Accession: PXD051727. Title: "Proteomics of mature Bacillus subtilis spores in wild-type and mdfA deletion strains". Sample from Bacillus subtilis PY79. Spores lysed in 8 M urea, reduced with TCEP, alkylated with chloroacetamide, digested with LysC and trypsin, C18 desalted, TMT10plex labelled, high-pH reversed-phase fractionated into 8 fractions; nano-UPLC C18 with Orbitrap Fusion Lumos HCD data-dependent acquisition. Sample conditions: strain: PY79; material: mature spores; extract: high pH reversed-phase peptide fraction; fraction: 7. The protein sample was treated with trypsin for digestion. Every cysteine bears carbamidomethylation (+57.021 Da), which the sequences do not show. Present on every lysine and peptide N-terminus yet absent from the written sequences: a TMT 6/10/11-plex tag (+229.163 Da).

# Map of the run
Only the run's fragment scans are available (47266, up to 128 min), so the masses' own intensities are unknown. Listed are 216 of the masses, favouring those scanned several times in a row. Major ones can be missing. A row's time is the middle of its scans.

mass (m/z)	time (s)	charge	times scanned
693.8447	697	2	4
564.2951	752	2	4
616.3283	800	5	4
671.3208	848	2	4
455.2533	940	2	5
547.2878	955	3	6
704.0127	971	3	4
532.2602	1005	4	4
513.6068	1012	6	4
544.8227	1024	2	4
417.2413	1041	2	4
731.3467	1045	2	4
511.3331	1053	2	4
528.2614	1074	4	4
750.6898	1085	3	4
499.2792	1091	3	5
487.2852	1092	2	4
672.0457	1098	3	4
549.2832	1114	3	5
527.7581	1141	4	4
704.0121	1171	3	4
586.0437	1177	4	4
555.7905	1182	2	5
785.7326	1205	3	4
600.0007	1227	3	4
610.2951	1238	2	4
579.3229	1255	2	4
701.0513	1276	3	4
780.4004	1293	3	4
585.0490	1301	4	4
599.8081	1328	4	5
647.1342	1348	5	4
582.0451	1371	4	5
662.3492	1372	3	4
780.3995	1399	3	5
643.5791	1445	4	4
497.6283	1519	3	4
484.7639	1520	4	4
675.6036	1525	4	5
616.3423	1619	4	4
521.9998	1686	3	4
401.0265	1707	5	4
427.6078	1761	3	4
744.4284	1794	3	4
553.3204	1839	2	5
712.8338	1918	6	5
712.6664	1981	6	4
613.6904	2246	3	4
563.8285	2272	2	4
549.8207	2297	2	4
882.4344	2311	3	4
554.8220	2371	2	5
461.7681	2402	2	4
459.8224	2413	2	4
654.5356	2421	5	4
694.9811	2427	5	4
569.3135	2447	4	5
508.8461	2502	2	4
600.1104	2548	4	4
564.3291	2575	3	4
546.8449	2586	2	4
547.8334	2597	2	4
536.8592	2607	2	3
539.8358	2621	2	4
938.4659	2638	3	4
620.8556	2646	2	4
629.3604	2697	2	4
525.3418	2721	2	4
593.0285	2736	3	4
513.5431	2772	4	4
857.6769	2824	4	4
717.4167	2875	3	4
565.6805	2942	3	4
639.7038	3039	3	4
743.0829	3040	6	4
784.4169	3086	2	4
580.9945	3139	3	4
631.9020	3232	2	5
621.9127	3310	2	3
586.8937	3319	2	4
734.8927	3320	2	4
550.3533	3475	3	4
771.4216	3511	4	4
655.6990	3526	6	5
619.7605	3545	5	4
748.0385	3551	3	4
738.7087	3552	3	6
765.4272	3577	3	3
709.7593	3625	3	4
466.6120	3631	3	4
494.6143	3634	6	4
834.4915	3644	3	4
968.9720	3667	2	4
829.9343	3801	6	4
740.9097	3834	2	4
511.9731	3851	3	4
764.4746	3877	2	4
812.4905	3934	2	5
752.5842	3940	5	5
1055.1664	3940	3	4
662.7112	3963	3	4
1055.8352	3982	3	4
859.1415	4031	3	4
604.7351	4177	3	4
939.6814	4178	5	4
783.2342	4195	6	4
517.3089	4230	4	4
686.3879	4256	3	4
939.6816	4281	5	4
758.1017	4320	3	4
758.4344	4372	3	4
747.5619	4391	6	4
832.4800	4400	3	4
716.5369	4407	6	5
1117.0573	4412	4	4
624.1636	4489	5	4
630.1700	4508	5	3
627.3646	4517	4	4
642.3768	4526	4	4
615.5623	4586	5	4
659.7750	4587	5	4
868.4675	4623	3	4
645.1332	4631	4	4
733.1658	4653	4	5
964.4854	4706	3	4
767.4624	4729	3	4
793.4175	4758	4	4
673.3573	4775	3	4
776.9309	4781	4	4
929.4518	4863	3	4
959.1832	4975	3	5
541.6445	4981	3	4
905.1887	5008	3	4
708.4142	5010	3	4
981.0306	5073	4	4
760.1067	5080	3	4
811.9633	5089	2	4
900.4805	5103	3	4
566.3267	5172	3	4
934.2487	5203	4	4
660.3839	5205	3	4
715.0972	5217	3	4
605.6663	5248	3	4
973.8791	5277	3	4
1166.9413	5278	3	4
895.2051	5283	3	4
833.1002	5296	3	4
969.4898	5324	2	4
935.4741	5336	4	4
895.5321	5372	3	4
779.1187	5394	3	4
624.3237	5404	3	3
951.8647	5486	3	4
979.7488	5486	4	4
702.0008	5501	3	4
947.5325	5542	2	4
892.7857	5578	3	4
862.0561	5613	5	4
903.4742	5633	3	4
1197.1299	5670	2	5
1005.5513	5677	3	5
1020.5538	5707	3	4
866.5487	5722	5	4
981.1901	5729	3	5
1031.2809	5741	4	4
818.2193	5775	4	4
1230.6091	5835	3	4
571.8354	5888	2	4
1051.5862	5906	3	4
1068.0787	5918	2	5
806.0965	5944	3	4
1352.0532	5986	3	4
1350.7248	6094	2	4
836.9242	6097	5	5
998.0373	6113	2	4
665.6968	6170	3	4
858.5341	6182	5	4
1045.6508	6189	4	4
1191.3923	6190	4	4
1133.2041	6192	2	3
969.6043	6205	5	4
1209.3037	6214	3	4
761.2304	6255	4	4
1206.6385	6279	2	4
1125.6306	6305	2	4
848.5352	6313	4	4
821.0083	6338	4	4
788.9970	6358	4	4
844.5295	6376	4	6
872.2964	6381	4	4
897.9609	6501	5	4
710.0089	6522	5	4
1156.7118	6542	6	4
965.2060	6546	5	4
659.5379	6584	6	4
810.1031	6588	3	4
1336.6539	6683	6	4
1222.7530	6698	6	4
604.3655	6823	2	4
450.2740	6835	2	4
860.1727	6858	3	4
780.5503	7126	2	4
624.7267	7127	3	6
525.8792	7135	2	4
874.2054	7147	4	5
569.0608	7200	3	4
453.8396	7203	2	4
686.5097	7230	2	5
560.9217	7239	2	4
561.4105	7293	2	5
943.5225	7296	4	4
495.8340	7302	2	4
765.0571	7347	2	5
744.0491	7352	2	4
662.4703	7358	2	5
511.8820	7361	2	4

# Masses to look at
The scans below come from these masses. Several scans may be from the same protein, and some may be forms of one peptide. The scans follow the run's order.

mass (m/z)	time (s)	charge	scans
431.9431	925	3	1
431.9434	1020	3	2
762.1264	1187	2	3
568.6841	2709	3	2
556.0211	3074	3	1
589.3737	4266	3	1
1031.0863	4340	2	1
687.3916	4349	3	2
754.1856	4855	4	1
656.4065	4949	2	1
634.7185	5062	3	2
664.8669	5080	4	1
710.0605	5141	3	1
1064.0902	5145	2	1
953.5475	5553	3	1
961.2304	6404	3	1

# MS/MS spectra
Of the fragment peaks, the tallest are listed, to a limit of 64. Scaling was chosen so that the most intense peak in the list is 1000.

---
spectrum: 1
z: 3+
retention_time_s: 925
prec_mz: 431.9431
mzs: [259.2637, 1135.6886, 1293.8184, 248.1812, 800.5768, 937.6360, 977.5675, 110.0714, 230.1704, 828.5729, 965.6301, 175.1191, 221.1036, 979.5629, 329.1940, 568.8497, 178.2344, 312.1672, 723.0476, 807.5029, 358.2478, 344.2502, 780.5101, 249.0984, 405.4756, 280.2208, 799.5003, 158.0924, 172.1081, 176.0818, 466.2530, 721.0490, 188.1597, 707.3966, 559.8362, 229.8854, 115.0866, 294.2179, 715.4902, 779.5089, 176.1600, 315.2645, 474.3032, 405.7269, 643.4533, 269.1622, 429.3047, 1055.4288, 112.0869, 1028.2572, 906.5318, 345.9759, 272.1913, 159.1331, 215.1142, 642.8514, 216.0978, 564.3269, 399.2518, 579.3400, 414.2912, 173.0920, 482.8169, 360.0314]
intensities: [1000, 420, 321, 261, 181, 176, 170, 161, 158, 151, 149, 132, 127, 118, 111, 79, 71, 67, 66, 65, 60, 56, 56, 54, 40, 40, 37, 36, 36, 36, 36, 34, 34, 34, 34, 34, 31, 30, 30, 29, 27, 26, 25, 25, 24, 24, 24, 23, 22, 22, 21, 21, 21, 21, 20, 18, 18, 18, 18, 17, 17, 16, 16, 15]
Leading candidate: KQLHPGR (prob. 0.99)
Marked peaks:
| m/z | ion |
|---|---|
| 1293.82 | prec |
| 800.58 | a3 |
| 937.64 | a4 |
| 110.07 | imm(H) |
| 230.17 | whole tag |
| 828.57 | b3 |
| 965.63 | b4 |
| 175.12 | y1 |
| 329.19 | y3 |
| 312.17 | y3-NH3 |
| 358.25 | b2^2 |
| 158.09 | y1-NH3 |
| 466.25 | y4 |
| 707.40 | y6 |
| 294.22 | b1^2 |
| 715.49 | b2 |
| 112.09 | imm(R-NH3) |
| 215.11 | y2-NH3 |
| 579.34 | y5 |

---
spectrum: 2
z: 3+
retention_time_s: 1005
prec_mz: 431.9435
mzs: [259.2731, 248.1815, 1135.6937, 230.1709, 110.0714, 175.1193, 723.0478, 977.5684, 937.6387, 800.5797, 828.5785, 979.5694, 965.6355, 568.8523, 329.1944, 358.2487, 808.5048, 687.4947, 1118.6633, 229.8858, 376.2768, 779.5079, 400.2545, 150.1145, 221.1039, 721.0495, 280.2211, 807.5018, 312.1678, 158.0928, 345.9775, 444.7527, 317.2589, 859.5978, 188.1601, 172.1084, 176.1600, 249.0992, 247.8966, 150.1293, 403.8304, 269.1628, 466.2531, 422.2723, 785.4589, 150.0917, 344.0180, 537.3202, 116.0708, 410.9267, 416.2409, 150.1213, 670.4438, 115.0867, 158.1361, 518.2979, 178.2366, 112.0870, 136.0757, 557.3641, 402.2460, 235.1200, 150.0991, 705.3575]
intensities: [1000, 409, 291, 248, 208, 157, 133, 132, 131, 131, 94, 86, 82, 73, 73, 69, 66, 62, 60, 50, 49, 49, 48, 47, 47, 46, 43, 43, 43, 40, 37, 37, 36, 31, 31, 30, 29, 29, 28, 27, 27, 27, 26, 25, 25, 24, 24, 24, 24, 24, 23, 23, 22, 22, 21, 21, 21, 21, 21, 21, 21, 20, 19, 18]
The same precursor as scan 1. The peaks in common include scan 1's b2^2, b3, b4, y1, y3 and y4.
Leading candidate: KQLHPGR (prob. 0.95)
Marked peaks:
| m/z | ion |
|---|---|
| 230.17 | whole tag |
| 110.07 | imm(H) |
| 175.12 | y1 |
| 937.64 | a4 |
| 800.58 | a3 |
| 828.58 | b3 |
| 965.64 | b4 |
| 329.19 | y3 |
| 358.25 | b2^2 |
| 687.49 | a2 |
| 312.17 | y3-NH3 |
| 158.09 | y1-NH3 |
| 466.25 | y4 |
| 112.09 | imm(R-NH3) |

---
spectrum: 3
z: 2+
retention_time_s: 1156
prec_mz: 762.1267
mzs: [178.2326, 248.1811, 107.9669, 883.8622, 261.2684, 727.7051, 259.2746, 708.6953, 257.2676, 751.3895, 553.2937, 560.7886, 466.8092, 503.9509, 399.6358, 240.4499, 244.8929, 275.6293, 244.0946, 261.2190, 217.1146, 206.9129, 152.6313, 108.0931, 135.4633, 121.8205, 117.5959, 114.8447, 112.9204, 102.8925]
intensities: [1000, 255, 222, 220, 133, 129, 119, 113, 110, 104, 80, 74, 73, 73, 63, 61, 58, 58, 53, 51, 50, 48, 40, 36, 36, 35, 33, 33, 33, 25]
Leading candidate: unassigned

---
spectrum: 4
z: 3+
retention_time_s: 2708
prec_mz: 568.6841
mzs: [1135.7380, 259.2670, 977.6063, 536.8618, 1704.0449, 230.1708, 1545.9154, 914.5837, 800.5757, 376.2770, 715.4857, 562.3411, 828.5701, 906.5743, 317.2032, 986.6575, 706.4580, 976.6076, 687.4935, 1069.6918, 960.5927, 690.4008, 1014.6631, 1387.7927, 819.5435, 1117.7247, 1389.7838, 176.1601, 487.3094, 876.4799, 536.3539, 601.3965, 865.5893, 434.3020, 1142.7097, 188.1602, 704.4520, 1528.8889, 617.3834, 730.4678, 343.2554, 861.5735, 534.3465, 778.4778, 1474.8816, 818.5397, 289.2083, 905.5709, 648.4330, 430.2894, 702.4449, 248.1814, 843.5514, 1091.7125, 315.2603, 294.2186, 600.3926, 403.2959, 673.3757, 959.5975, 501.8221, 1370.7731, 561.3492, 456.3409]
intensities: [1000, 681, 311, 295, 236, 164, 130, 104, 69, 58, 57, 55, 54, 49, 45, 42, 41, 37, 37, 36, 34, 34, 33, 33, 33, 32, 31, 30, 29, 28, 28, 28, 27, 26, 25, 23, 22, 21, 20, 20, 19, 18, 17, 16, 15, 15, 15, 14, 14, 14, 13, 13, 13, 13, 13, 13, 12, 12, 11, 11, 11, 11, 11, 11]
Leading candidate: KQLWQGEK (prob. 0.90)
Marked peaks:
| m/z | ion |
|---|---|
| 1704.04 | prec |
| 230.17 | whole tag |
| 800.58 | a3 |
| 376.28 | y1 |
| 715.49 | b2 |
| 562.34 | y3 |
| 828.57 | b3 |
| 687.49 | a2 |
| 690.40 | y4 |
| 487.31 | y2-H2O |
| 876.48 | y5 |
| 1142.71 | b5 |
| 294.22 | b1^2 |
| 673.38 | y4-NH3 |

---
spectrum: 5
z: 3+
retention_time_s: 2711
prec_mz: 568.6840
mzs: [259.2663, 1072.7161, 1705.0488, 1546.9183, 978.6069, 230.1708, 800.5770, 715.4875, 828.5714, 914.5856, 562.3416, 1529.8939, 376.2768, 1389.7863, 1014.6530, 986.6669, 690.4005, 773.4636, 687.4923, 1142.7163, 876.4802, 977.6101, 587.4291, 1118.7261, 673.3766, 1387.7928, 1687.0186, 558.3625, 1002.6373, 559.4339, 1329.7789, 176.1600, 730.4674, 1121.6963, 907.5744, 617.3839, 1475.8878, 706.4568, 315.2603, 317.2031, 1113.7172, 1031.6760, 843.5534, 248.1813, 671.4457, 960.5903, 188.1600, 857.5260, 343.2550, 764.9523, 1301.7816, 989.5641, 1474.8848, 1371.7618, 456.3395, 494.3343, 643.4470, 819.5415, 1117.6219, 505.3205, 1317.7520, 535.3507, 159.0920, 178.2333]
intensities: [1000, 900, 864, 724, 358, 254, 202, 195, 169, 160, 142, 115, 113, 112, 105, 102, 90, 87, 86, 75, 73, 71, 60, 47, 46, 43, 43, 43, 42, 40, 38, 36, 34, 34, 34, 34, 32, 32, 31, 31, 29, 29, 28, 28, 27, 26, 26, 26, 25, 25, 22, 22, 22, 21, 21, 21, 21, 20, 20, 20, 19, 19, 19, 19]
Same precursor as scan 4 and at about the same time. Recurring here: scan 4's b2, b3, b5, y1, y3, y4 and y5.
Leading candidate: KQLWQGEK (prob. 0.99)
Marked peaks:
| m/z | ion |
|---|---|
| 230.17 | whole tag |
| 800.58 | a3 |
| 715.49 | b2 |
| 828.57 | b3 |
| 562.34 | y3 |
| 376.28 | y1 |
| 1014.65 | b4 |
| 690.40 | y4 |
| 687.49 | a2 |
| 1142.72 | b5 |
| 876.48 | y5 |
| 587.43 | b1 |
| 673.38 | y4-NH3 |
| 559.43 | a1 |
| 989.56 | y6 |
| 1117.62 | y7 |
| 505.32 | y2 |
| 159.09 | imm(W) |

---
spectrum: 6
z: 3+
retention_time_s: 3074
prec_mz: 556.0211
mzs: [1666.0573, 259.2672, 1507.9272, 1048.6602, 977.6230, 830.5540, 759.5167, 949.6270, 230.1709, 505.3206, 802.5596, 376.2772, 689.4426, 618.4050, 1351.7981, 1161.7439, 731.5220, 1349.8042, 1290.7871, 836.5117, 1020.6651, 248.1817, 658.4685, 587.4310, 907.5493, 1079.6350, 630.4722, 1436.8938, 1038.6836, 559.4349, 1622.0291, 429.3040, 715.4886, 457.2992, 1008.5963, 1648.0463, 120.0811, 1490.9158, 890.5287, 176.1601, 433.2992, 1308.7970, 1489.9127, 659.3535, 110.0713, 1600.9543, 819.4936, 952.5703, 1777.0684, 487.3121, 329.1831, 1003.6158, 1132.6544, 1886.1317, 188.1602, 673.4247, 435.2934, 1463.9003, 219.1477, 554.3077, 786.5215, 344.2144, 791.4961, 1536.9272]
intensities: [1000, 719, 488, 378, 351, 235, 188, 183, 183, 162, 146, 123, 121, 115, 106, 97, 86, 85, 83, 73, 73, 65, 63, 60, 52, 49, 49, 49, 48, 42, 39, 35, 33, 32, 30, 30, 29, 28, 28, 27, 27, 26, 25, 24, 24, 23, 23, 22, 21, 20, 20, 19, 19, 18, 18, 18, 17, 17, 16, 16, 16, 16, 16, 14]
Leading candidate: KATAFAIEK (prob. 0.99)
Marked peaks:
| m/z | ion |
|---|---|
| 1666.06 | prec |
| 1048.66 | b6 |
| 977.62 | b5 |
| 830.55 | b4 |
| 759.52 | b3 |
| 949.63 | a5 |
| 230.17 | whole tag |
| 505.32 | y2 |
| 802.56 | a4 |
| 376.28 | y1 |
| 689.44 | y4 |
| 618.41 | y3 |
| 1161.74 | b7 |
| 731.52 | a3 |
| 1290.79 | b8 |
| 836.51 | y5 |
| 1020.67 | a6 |
| 658.47 | b2 |
| 587.43 | b1 |
| 907.55 | y6 |
| 1079.64 | y8 |
| 630.47 | a2 |
| 559.43 | a1 |
| 1008.60 | y7 |
| 120.08 | imm(F) |
| 890.53 | y6-NH3 |
| 487.31 | y2-H2O |

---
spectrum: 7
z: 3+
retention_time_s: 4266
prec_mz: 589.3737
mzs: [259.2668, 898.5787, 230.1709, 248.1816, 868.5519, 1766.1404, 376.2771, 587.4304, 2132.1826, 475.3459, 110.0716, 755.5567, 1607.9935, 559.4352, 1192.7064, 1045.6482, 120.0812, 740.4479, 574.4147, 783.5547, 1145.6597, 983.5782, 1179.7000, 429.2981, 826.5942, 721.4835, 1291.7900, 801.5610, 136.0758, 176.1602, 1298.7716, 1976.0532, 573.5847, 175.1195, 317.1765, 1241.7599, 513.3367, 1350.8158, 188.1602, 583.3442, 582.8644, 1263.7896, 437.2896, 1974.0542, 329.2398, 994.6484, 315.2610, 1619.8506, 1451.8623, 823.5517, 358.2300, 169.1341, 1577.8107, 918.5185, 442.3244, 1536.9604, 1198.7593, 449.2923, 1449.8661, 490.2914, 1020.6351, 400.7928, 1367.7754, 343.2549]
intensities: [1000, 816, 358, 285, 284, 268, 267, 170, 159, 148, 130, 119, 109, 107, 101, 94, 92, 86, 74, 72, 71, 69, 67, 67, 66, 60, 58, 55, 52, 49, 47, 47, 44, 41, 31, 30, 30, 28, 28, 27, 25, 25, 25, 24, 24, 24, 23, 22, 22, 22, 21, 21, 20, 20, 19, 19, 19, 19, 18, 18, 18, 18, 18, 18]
Leading candidate: KPVDFFVVK (prob. 0.90)
Marked peaks:
| m/z | ion |
|---|---|
| 898.58 | b4 |
| 230.17 | whole tag |
| 868.55 | y5 |
| 376.28 | y1 |
| 587.43 | b1 |
| 475.35 | y2 |
| 755.56 | a3 |
| 559.44 | a1 |
| 1192.71 | b6 |
| 1045.65 | b5 |
| 120.08 | imm(F) |
| 574.41 | y3 |
| 783.55 | b3 |
| 983.58 | y6 |
| 1179.70 | y8 |
| 721.48 | y4 |
| 1291.79 | b7 |
| 1263.79 | a7 |

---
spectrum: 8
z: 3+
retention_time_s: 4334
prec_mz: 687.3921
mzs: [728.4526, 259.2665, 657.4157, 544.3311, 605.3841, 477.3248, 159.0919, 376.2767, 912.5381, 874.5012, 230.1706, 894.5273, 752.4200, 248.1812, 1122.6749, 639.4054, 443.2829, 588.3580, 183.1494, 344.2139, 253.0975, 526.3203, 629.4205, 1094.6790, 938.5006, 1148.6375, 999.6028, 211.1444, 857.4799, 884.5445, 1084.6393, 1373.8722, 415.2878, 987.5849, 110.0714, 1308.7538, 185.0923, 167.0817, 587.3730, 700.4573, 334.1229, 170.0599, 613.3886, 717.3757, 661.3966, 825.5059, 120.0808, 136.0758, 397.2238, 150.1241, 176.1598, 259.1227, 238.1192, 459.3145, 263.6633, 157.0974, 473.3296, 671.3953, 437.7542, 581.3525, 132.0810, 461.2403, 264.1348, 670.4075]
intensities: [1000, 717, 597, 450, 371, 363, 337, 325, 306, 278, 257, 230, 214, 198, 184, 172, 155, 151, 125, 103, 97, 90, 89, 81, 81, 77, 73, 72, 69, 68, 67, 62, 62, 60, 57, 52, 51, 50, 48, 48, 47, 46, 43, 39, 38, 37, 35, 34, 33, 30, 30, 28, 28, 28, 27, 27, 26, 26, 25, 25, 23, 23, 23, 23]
Leading candidate: NVTIAPSPLWM[Oxidation]QTK (prob. 0.99)
Marked peaks:
| m/z | ion |
|---|---|
| 728.45 | b5 |
| 657.42 | b4 |
| 544.33 | b3 |
| 605.38 | y3 |
| 477.32 | y2 |
| 159.09 | imm(W) |
| 376.28 | y1 |
| 912.54 | b7 |
| 874.50 | y5-CH4SO |
| 230.17 | whole tag |
| 894.53 | b7-H2O |
| 752.42 | y4 |
| 1122.67 | b9 |
| 639.41 | b4-H2O |
| 443.28 | b2 |
| 588.36 | y3-NH3 |
| 183.15 | int(PL-CO) |
| 344.21 | b1 |
| 526.32 | b3-H2O |
| 629.42 | a4 |
| 1094.68 | a9 |
| 938.50 | y5 |
| 1148.64 | y7 |
| 211.14 | int(PL) |
| 884.54 | a7 |
| 1084.64 | y7-CH4SO |
| 415.29 | a2 |
| 987.58 | y6-CH4SO |
| 1308.75 | b10 |
| 185.09 | int(PS) |
| 167.08 | int(PS-H2O) |
| 587.37 | y3-H2O |
| 700.46 | a5 |
| 334.12 | int(WM[Oxidation]) |
| 825.51 | b6 |
| 397.22 | int(PLW) |
| 459.31 | y2-H2O |
| 157.10 | int(PS-CO) |
| 461.24 | y5-NH3^2 |

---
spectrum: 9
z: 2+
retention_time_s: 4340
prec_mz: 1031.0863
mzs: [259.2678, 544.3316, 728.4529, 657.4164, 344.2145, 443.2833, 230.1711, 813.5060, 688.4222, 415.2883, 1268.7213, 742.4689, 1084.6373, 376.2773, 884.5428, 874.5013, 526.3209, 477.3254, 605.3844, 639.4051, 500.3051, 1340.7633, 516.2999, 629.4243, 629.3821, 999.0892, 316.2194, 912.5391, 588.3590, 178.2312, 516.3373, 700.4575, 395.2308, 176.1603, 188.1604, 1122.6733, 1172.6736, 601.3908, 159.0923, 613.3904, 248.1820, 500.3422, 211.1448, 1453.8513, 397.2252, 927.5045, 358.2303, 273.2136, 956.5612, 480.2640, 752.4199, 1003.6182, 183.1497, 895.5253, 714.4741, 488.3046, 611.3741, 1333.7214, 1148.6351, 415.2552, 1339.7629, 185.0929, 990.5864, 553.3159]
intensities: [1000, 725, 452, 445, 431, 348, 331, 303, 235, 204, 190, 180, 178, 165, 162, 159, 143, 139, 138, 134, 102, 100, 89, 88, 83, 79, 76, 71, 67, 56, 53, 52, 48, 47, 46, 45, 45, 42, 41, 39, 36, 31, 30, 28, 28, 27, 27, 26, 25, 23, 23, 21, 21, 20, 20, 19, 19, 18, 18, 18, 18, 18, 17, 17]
Leading candidate: NVTIAPSPLWM[Oxidation]QTK picked at isotope +1 (prob. 0.98)
Marked peaks:
| m/z | ion |
|---|---|
| 544.33 | b3 |
| 728.45 | b5 |
| 657.42 | b4 |
| 344.21 | b1 |
| 443.28 | b2 |
| 230.17 | whole tag |
| 688.42 | y4-CH4SO |
| 415.29 | a2 |
| 1268.72 | y9-CH4SO |
| 1084.64 | y7-CH4SO |
| 376.28 | y1 |
| 884.54 | a7 |
| 874.50 | y5-CH4SO |
| 526.32 | b3-H2O |
| 477.33 | y2 |
| 605.38 | y3 |
| 639.41 | b4-H2O |
| 1340.76 | y10-CH4SO+i |
| 629.42 | a4 |
| 316.22 | a1 |
| 912.54 | b7 |
| 588.36 | y3-NH3 |
| 516.34 | a3 |
| 700.46 | a5 |
| 395.23 | int(PSPL) |
| 1122.67 | b9 |
| 159.09 | imm(W) |
| 211.14 | int(PL) |
| 397.23 | int(PLW) |
| 752.42 | y4 |
| 183.15 | int(PL-CO) |
| 1148.64 | y7 |
| 1339.76 | y10-CH4SO |
| 185.09 | int(PS) |

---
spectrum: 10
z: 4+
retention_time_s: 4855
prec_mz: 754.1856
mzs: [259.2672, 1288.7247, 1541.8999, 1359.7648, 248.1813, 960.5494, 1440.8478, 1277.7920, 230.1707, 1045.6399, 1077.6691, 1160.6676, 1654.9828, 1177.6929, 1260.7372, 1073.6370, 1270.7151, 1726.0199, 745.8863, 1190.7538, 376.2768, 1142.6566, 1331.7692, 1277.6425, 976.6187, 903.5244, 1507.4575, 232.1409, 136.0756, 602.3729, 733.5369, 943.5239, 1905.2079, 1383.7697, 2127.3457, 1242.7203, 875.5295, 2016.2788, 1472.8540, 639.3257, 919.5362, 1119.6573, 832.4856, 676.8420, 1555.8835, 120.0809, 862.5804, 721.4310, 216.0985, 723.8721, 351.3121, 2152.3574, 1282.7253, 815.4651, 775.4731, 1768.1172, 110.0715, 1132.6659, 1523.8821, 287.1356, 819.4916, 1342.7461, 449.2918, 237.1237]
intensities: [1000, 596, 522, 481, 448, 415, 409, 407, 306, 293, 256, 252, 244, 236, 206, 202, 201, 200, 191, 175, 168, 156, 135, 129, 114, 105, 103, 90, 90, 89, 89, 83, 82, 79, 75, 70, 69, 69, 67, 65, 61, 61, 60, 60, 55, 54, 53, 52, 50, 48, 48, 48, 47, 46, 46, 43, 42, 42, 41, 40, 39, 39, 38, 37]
Leading candidate: RFLEGAGLSQAITYSLTNEKK (prob. 0.99)
Marked peaks:
| m/z | ion |
|---|---|
| 1288.72 | b10 |
| 1541.90 | y9 |
| 1359.76 | b11 |
| 960.55 | b7 |
| 1440.85 | y8 |
| 1277.79 | y7 |
| 230.17 | whole tag |
| 1045.64 | a8 |
| 1077.67 | y5 |
| 1160.67 | b9 |
| 1654.98 | y10 |
| 1260.74 | a10 |
| 1073.64 | b8 |
| 1270.72 | b10-H2O |
| 1726.02 | y11 |
| 1190.75 | y6 |
| 376.28 | y1 |
| 1142.66 | b9-H2O |
| 1331.77 | a11 |
| 976.62 | y4 |
| 903.52 | b6 |
| 136.08 | imm(Y) |
| 733.54 | y2 |
| 943.52 | b7-NH3 |
| 875.53 | a6 |
| 1472.85 | b12 |
| 832.49 | b5 |
| 1555.88 | b13-H2O |
| 120.08 | imm(F) |
| 862.58 | y3 |
| 216.10 | int(SQ) |
| 815.47 | b5-NH3 |
| 775.47 | b4 |
| 1132.67 | a9 |
| 1523.88 | y9-H2O |
| 287.14 | int(SQA) |
| 1342.75 | b11-NH3 |

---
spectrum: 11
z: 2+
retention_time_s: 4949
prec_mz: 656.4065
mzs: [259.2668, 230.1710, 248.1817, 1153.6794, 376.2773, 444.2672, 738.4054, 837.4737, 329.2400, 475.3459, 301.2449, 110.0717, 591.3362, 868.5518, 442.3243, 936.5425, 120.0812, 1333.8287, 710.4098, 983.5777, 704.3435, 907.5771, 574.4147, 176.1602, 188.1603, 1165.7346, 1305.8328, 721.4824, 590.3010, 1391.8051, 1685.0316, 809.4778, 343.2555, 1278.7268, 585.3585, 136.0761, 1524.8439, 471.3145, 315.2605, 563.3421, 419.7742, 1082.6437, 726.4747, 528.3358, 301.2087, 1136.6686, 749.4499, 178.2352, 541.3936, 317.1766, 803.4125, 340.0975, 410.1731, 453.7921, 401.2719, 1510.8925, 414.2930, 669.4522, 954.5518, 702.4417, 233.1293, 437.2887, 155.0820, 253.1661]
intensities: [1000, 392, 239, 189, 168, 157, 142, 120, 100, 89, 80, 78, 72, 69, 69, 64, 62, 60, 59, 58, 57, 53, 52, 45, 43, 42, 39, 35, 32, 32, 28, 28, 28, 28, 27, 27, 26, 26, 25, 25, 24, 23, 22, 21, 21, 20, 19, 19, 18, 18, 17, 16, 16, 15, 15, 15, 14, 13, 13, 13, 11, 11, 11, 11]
Compared with scan 7, the neutral mass is about 454.30 Da lighter. Recurring here: scan 7's y1, y2, y3, y4, y5 and y6. Moved by the same mass: that scan's b4 to 444.27 (b2 here), b5 to 591.34 (b3 here), b6 to 738.41 (b4 here), b7 to 837.47 (b5 here).
Leading candidate: VDFFVVK (prob. 0.99)
Marked peaks:
| m/z | ion |
|---|---|
| 230.17 | whole tag |
| 376.28 | y1 |
| 444.27 | b2 |
| 738.41 | b4 |
| 837.47 | b5 |
| 329.24 | b1 |
| 475.35 | y2 |
| 301.24 | a1 |
| 591.34 | b3 |
| 868.55 | y5 |
| 936.54 | b6 |
| 120.08 | imm(F) |
| 710.41 | a4 |
| 983.58 | y6 |
| 574.41 | y3 |
| 721.48 | y4 |
| 809.48 | a5 |
| 563.34 | a3 |
| 410.17 | int(DFF) |

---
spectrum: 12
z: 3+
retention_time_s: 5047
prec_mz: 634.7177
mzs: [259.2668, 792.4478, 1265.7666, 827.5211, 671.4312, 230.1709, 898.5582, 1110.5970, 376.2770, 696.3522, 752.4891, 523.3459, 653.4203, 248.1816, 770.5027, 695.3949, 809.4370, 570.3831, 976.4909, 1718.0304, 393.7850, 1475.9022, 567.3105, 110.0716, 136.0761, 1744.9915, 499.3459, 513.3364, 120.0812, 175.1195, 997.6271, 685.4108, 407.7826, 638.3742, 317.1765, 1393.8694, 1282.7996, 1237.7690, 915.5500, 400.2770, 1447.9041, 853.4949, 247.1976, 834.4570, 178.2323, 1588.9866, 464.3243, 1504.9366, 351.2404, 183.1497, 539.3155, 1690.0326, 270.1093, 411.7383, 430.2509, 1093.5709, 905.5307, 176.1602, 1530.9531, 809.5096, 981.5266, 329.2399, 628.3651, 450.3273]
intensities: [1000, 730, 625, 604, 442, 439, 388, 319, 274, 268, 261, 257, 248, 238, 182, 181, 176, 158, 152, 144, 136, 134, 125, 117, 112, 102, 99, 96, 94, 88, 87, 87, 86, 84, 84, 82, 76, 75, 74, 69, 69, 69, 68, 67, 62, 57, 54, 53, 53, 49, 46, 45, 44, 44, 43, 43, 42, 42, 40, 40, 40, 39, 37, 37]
Leading candidate: VAVATVGAVLPGN[Deamidated]FK (prob. 0.99)
Marked peaks:
| m/z | ion |
|---|---|
| 792.45 | y5 |
| 827.52 | b7 |
| 671.43 | b5 |
| 230.17 | whole tag |
| 898.56 | b8 |
| 376.28 | y1 |
| 752.49 | b6-H2O |
| 523.35 | y2 |
| 653.42 | b5-H2O |
| 770.50 | b6 |
| 695.39 | y4 |
| 570.38 | b4 |
| 499.35 | b3 |
| 120.08 | imm(F) |
| 997.63 | b9 |
| 638.37 | y3 |
| 400.28 | b2 |
| 270.11 | int(PGN[Deamidated]) |
| 905.53 | y6 |
| 809.51 | b7-H2O |
| 329.24 | b1 |

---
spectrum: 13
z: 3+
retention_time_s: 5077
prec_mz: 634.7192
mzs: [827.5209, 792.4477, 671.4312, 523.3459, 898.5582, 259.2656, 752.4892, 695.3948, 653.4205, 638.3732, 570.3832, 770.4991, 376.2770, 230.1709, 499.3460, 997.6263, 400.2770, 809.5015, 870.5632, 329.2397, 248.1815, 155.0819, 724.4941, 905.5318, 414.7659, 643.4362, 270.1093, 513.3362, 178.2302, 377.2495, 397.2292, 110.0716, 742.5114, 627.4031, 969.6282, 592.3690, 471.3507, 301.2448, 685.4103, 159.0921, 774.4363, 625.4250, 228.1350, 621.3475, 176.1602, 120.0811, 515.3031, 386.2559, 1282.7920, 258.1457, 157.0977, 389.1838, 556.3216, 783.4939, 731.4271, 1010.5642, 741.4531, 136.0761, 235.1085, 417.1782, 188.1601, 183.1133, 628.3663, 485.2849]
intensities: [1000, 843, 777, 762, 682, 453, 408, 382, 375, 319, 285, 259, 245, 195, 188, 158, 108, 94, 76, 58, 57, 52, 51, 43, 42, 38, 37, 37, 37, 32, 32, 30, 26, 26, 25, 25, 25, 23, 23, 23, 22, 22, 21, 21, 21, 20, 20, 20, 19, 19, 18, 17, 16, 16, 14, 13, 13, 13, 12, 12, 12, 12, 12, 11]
Same precursor as scan 12. The peaks in common include that scan's b8, b9, y1, y2, y3, y4, y5 and y6.
Leading candidate: VAVATVGAVLPGN[Deamidated]FK (prob. 0.99)
Marked peaks:
| m/z | ion |
|---|---|
| 827.52 | b7 |
| 792.45 | y5 |
| 671.43 | b5 |
| 523.35 | y2 |
| 898.56 | b8 |
| 752.49 | b6-H2O |
| 695.39 | y4 |
| 653.42 | b5-H2O |
| 638.37 | y3 |
| 570.38 | b4 |
| 770.50 | b6 |
| 376.28 | y1 |
| 230.17 | whole tag |
| 499.35 | b3 |
| 997.63 | b9 |
| 400.28 | b2 |
| 870.56 | a8 |
| 329.24 | b1 |
| 155.08 | int(PG) |
| 905.53 | y6 |
| 643.44 | a5 |
| 270.11 | int(PGN[Deamidated]) |
| 969.63 | a9 |
| 471.35 | a3 |
| 301.24 | a1 |
| 228.14 | int(VGA) |
| 621.35 | y3-NH3 |
| 120.08 | imm(F) |
| 258.15 | int(TVG) |
| 157.10 | int(VG) |
| 417.18 | int(PGN[Deamidated]F) |

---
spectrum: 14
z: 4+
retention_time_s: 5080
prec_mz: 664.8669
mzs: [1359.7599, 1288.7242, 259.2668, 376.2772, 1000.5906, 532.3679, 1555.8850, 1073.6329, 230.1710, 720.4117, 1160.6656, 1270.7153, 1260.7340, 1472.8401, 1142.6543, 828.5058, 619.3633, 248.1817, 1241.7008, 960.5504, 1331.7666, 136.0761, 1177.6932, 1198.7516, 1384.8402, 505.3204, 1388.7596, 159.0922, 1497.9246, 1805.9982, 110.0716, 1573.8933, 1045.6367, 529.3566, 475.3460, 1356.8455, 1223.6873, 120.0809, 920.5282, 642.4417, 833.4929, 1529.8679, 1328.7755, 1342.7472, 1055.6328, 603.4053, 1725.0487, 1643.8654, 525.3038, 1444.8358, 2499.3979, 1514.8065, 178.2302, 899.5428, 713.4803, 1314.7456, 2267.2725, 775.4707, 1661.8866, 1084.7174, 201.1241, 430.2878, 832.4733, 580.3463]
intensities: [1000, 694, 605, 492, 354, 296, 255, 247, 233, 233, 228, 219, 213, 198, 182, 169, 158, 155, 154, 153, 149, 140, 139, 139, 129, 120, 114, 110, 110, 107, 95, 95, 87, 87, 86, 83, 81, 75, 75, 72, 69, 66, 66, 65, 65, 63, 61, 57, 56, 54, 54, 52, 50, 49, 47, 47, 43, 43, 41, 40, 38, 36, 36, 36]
Relative to scan 10, the neutral mass is about 357.27 Da lighter. The peaks in common include scan 10's b4, b7, b8, b9, b10, b11, b12 and y1. Moved by the same mass: that scan's y6 to 833.49 (y5 here), y7 to 920.53 (y6 here).
Leading candidate: RFLEGAGLSQAITYSLTNEK (prob. 0.90)
Marked peaks:
| m/z | ion |
|---|---|
| 1359.76 | b11 |
| 1288.72 | b10 |
| 376.28 | y1 |
| 1555.89 | b13-H2O |
| 1073.63 | b8 |
| 230.17 | whole tag |
| 720.41 | y4 |
| 1160.67 | b9 |
| 1270.72 | b10-H2O |
| 1260.73 | a10 |
| 1472.84 | b12 |
| 1142.65 | b9-H2O |
| 619.36 | y3 |
| 960.55 | b7 |
| 1331.77 | a11 |
| 136.08 | imm(Y) |
| 505.32 | y2 |
| 1573.89 | b13 |
| 1045.64 | a8 |
| 120.08 | imm(F) |
| 920.53 | y6 |
| 833.49 | y5 |
| 1342.75 | b11-NH3 |
| 775.47 | b4 |
| 201.12 | int(LS) |

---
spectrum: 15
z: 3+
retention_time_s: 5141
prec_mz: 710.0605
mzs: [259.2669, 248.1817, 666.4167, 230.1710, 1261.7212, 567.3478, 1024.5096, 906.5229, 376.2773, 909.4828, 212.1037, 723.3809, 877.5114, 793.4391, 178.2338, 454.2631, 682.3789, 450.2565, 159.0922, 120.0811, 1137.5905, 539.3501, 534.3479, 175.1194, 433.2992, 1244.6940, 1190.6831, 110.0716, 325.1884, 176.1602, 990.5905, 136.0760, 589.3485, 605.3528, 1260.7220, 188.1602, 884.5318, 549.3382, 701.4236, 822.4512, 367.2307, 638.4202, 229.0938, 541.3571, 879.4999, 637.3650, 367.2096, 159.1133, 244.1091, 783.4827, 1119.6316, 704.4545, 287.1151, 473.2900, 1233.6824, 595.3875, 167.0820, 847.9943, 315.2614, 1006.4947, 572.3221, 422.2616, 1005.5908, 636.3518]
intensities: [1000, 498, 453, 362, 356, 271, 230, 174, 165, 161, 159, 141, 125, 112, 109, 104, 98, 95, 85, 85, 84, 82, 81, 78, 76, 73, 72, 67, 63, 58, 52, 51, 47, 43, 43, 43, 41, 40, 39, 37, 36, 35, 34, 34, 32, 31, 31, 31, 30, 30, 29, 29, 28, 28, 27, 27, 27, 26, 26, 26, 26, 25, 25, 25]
Leading candidate: HSLVPNLLDSVSYNLAR picked at isotope +1 (prob. 0.99)
Marked peaks:
| m/z | ion |
|---|---|
| 666.42 | b4 |
| 230.17 | whole tag |
| 567.35 | b3 |
| 1024.51 | y9 |
| 909.48 | y8 |
| 723.38 | y6 |
| 877.51 | b6 |
| 454.26 | b2 |
| 1137.59 | y10 |
| 539.35 | a3 |
| 175.12 | y1 |
| 110.07 | imm(H) |
| 325.19 | int(PNL) |
| 990.59 | b7 |
| 136.08 | imm(Y) |
| 549.34 | b3-H2O |
| 822.45 | y7 |
| 367.23 | b1 |
| 638.42 | a4 |
| 473.29 | y4 |
| 1006.49 | y9-H2O |
| 636.35 | y5 |

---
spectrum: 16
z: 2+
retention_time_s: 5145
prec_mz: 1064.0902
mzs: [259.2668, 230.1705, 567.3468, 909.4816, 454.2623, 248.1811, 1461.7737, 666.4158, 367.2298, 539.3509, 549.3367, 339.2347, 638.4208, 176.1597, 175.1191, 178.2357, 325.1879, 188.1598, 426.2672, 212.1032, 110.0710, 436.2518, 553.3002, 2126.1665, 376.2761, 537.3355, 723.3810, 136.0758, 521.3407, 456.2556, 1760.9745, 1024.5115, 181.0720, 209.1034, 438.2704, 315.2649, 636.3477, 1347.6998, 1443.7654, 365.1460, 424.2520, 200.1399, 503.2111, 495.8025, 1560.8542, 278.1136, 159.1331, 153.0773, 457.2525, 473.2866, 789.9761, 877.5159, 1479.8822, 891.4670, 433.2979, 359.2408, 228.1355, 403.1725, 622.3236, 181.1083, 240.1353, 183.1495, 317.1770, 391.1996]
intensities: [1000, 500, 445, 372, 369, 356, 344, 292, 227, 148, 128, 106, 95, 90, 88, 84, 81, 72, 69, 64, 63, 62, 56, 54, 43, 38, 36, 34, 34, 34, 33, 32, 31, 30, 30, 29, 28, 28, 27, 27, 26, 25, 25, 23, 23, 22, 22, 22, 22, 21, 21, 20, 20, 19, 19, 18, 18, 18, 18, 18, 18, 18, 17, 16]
Leading candidate: HSLVPNLLDSVSYNLAR (prob. 0.99)
Marked peaks:
| m/z | ion |
|---|---|
| 230.17 | whole tag |
| 567.35 | b3 |
| 909.48 | y8 |
| 454.26 | b2 |
| 1461.77 | y13 |
| 666.42 | b4 |
| 367.23 | b1 |
| 539.35 | a3 |
| 549.34 | b3-H2O |
| 339.23 | a1 |
| 638.42 | a4 |
| 175.12 | y1 |
| 325.19 | int(PNL) |
| 426.27 | a2 |
| 212.10 | int(PN) |
| 110.07 | imm(H) |
| 436.25 | b2-H2O |
| 553.30 | int(PNLLD) |
| 723.38 | y6 |
| 136.08 | imm(Y) |
| 456.26 | y4-NH3 |
| 1760.97 | y16 |
| 1024.51 | y9 |
| 438.27 | int(PNLL) |
| 636.35 | y5 |
| 1347.70 | y12-NH3 |
| 1443.77 | y13-H2O |
| 365.15 | int(SYN) |
| 200.14 | int(NL-CO) |
| 1560.85 | y14 |
| 278.11 | int(YN) |
| 473.29 | y4 |
| 877.52 | b6 |
| 891.47 | y8-H2O |
| 359.24 | y3 |
| 228.14 | int(NL) |
| 391.20 | int(YNL) |

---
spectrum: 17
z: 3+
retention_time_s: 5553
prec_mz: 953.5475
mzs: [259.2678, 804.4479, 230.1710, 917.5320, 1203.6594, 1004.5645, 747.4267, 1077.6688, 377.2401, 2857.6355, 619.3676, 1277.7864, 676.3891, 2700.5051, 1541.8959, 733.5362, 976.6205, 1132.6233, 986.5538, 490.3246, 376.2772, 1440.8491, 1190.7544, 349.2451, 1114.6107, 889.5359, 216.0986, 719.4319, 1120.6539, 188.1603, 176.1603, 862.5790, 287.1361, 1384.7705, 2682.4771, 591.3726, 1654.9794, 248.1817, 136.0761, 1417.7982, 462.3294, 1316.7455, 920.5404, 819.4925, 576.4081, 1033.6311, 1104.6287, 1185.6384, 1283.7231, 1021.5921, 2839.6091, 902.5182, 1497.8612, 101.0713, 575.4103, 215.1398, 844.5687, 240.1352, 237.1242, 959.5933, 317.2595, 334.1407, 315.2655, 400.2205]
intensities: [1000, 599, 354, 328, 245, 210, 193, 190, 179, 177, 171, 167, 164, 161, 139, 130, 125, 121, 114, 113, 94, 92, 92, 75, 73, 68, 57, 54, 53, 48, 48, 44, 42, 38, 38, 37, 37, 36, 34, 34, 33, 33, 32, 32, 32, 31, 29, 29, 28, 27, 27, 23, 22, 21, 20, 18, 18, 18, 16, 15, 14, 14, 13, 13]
Leading candidate: FLEGAGLSQAITYSLTNEKK picked at isotope +1 (prob. 0.99)
Marked peaks:
| m/z | ion |
|---|---|
| 804.45 | b6 |
| 230.17 | whole tag |
| 917.53 | b7 |
| 1203.66 | b10 |
| 1004.56 | b8 |
| 747.43 | b5 |
| 1077.67 | y5 |
| 377.24 | b1 |
| 2857.64 | prec |
| 619.37 | b3 |
| 1277.79 | y7 |
| 676.39 | b4 |
| 1541.90 | y9 |
| 733.54 | y2 |
| 976.62 | y4 |
| 1132.62 | b9 |
| 986.55 | b8-H2O |
| 490.32 | b2 |
| 376.28 | y1 |
| 1440.85 | y8 |
| 1190.75 | y6 |
| 349.25 | a1 |
| 1114.61 | b9-H2O |
| 889.54 | a7 |
| 216.10 | int(SQ) |
| 719.43 | a5 |
| 862.58 | y3 |
| 287.14 | int(SQA) |
| 591.37 | a3 |
| 1654.98 | y10 |
| 136.08 | imm(Y) |
| 1417.80 | b12 |
| 462.33 | a2 |
| 1316.75 | b11 |
| 1104.63 | a9 |
| 101.07 | imm(Q) |
| 215.14 | int(IT) |
| 844.57 | y3-H2O |
| 959.59 | y4-NH3 |
| 400.22 | int(LSQA) |

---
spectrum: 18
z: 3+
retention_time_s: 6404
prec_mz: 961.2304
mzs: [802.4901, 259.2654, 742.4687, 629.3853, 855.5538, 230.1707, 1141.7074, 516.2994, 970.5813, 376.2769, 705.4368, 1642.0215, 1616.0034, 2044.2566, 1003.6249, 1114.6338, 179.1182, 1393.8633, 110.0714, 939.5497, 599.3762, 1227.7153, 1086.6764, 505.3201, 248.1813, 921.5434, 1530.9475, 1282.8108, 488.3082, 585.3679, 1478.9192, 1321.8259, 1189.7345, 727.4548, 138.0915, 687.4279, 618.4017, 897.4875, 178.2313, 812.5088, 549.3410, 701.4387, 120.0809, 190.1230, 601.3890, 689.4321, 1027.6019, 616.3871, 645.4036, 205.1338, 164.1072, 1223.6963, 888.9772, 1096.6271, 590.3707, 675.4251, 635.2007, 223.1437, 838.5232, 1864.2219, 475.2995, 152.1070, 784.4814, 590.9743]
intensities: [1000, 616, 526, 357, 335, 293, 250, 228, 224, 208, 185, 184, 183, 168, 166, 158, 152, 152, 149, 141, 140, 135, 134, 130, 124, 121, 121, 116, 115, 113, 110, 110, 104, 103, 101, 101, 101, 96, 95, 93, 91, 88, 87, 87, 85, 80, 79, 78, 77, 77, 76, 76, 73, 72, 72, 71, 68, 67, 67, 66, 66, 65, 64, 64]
Leading candidate: TANILLN[Deamidated]GSLIGFIGQVHPSLEK picked at isotope +1 (prob. 0.90)
Marked peaks:
| m/z | ion |
|---|---|
| 802.49 | y5 |
| 742.47 | b5 |
| 629.39 | b4 |
| 855.55 | b6 |
| 230.17 | whole tag |
| 516.30 | b3 |
| 970.58 | b7 |
| 376.28 | y1 |
| 705.44 | y4 |
| 1114.63 | b9 |
| 110.07 | imm(H) |
| 939.55 | y6 |
| 1227.72 | b10 |
| 505.32 | y2 |
| 921.54 | y6-H2O |
| 488.31 | a3 |
| 687.43 | y4-H2O |
| 618.40 | y3 |
| 120.08 | imm(F) |
| 601.39 | a4 |
| 1027.60 | b8 |
| 1223.70 | y9 |
| 1096.63 | b9-H2O |
| 838.52 | b6-NH3 |
| 784.48 | y5-H2O |

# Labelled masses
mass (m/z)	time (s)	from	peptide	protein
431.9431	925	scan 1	KQLHPGR	pheT
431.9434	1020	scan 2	KQLHPGR	pheT
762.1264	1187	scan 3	unassigned	-
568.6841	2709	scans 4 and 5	KQLWQGEK	pheT
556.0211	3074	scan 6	KATAFAIEK	pheT
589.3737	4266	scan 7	KPVDFFVVK	pheT
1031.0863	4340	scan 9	NVTIAPSPLWM[Oxidation]QTK picked at isotope +1	pheT
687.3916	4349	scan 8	NVTIAPSPLWM[Oxidation]QTK	pheT
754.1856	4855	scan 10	RFLEGAGLSQAITYSLTNEKK	pheT
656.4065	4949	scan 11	VDFFVVK	pheT
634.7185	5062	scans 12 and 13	VAVATVGAVLPGN[Deamidated]FK	pheT
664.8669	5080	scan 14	RFLEGAGLSQAITYSLTNEK	pheT
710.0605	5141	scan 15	HSLVPNLLDSVSYNLAR picked at isotope +1	pheT
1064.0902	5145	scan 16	HSLVPNLLDSVSYNLAR	pheT
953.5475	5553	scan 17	FLEGAGLSQAITYSLTNEKK picked at isotope +1	pheT
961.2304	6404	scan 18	TANILLN[Deamidated]GSLIGFIGQVHPSLEK picked at isotope +1	pheT

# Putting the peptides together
- Scans 1, 2, 4, 5, 6, 7, 8, 9, 10, 11, 12, 13, 14, 15, 16, 17 and 18: 12 peptides of Phenylalanine--tRNA ligase beta subunit (pheT, P17922). These scans cover residues 91-105, 232-245, 508-536, 555-571, 610-626 and 650-679 of its 804 residues.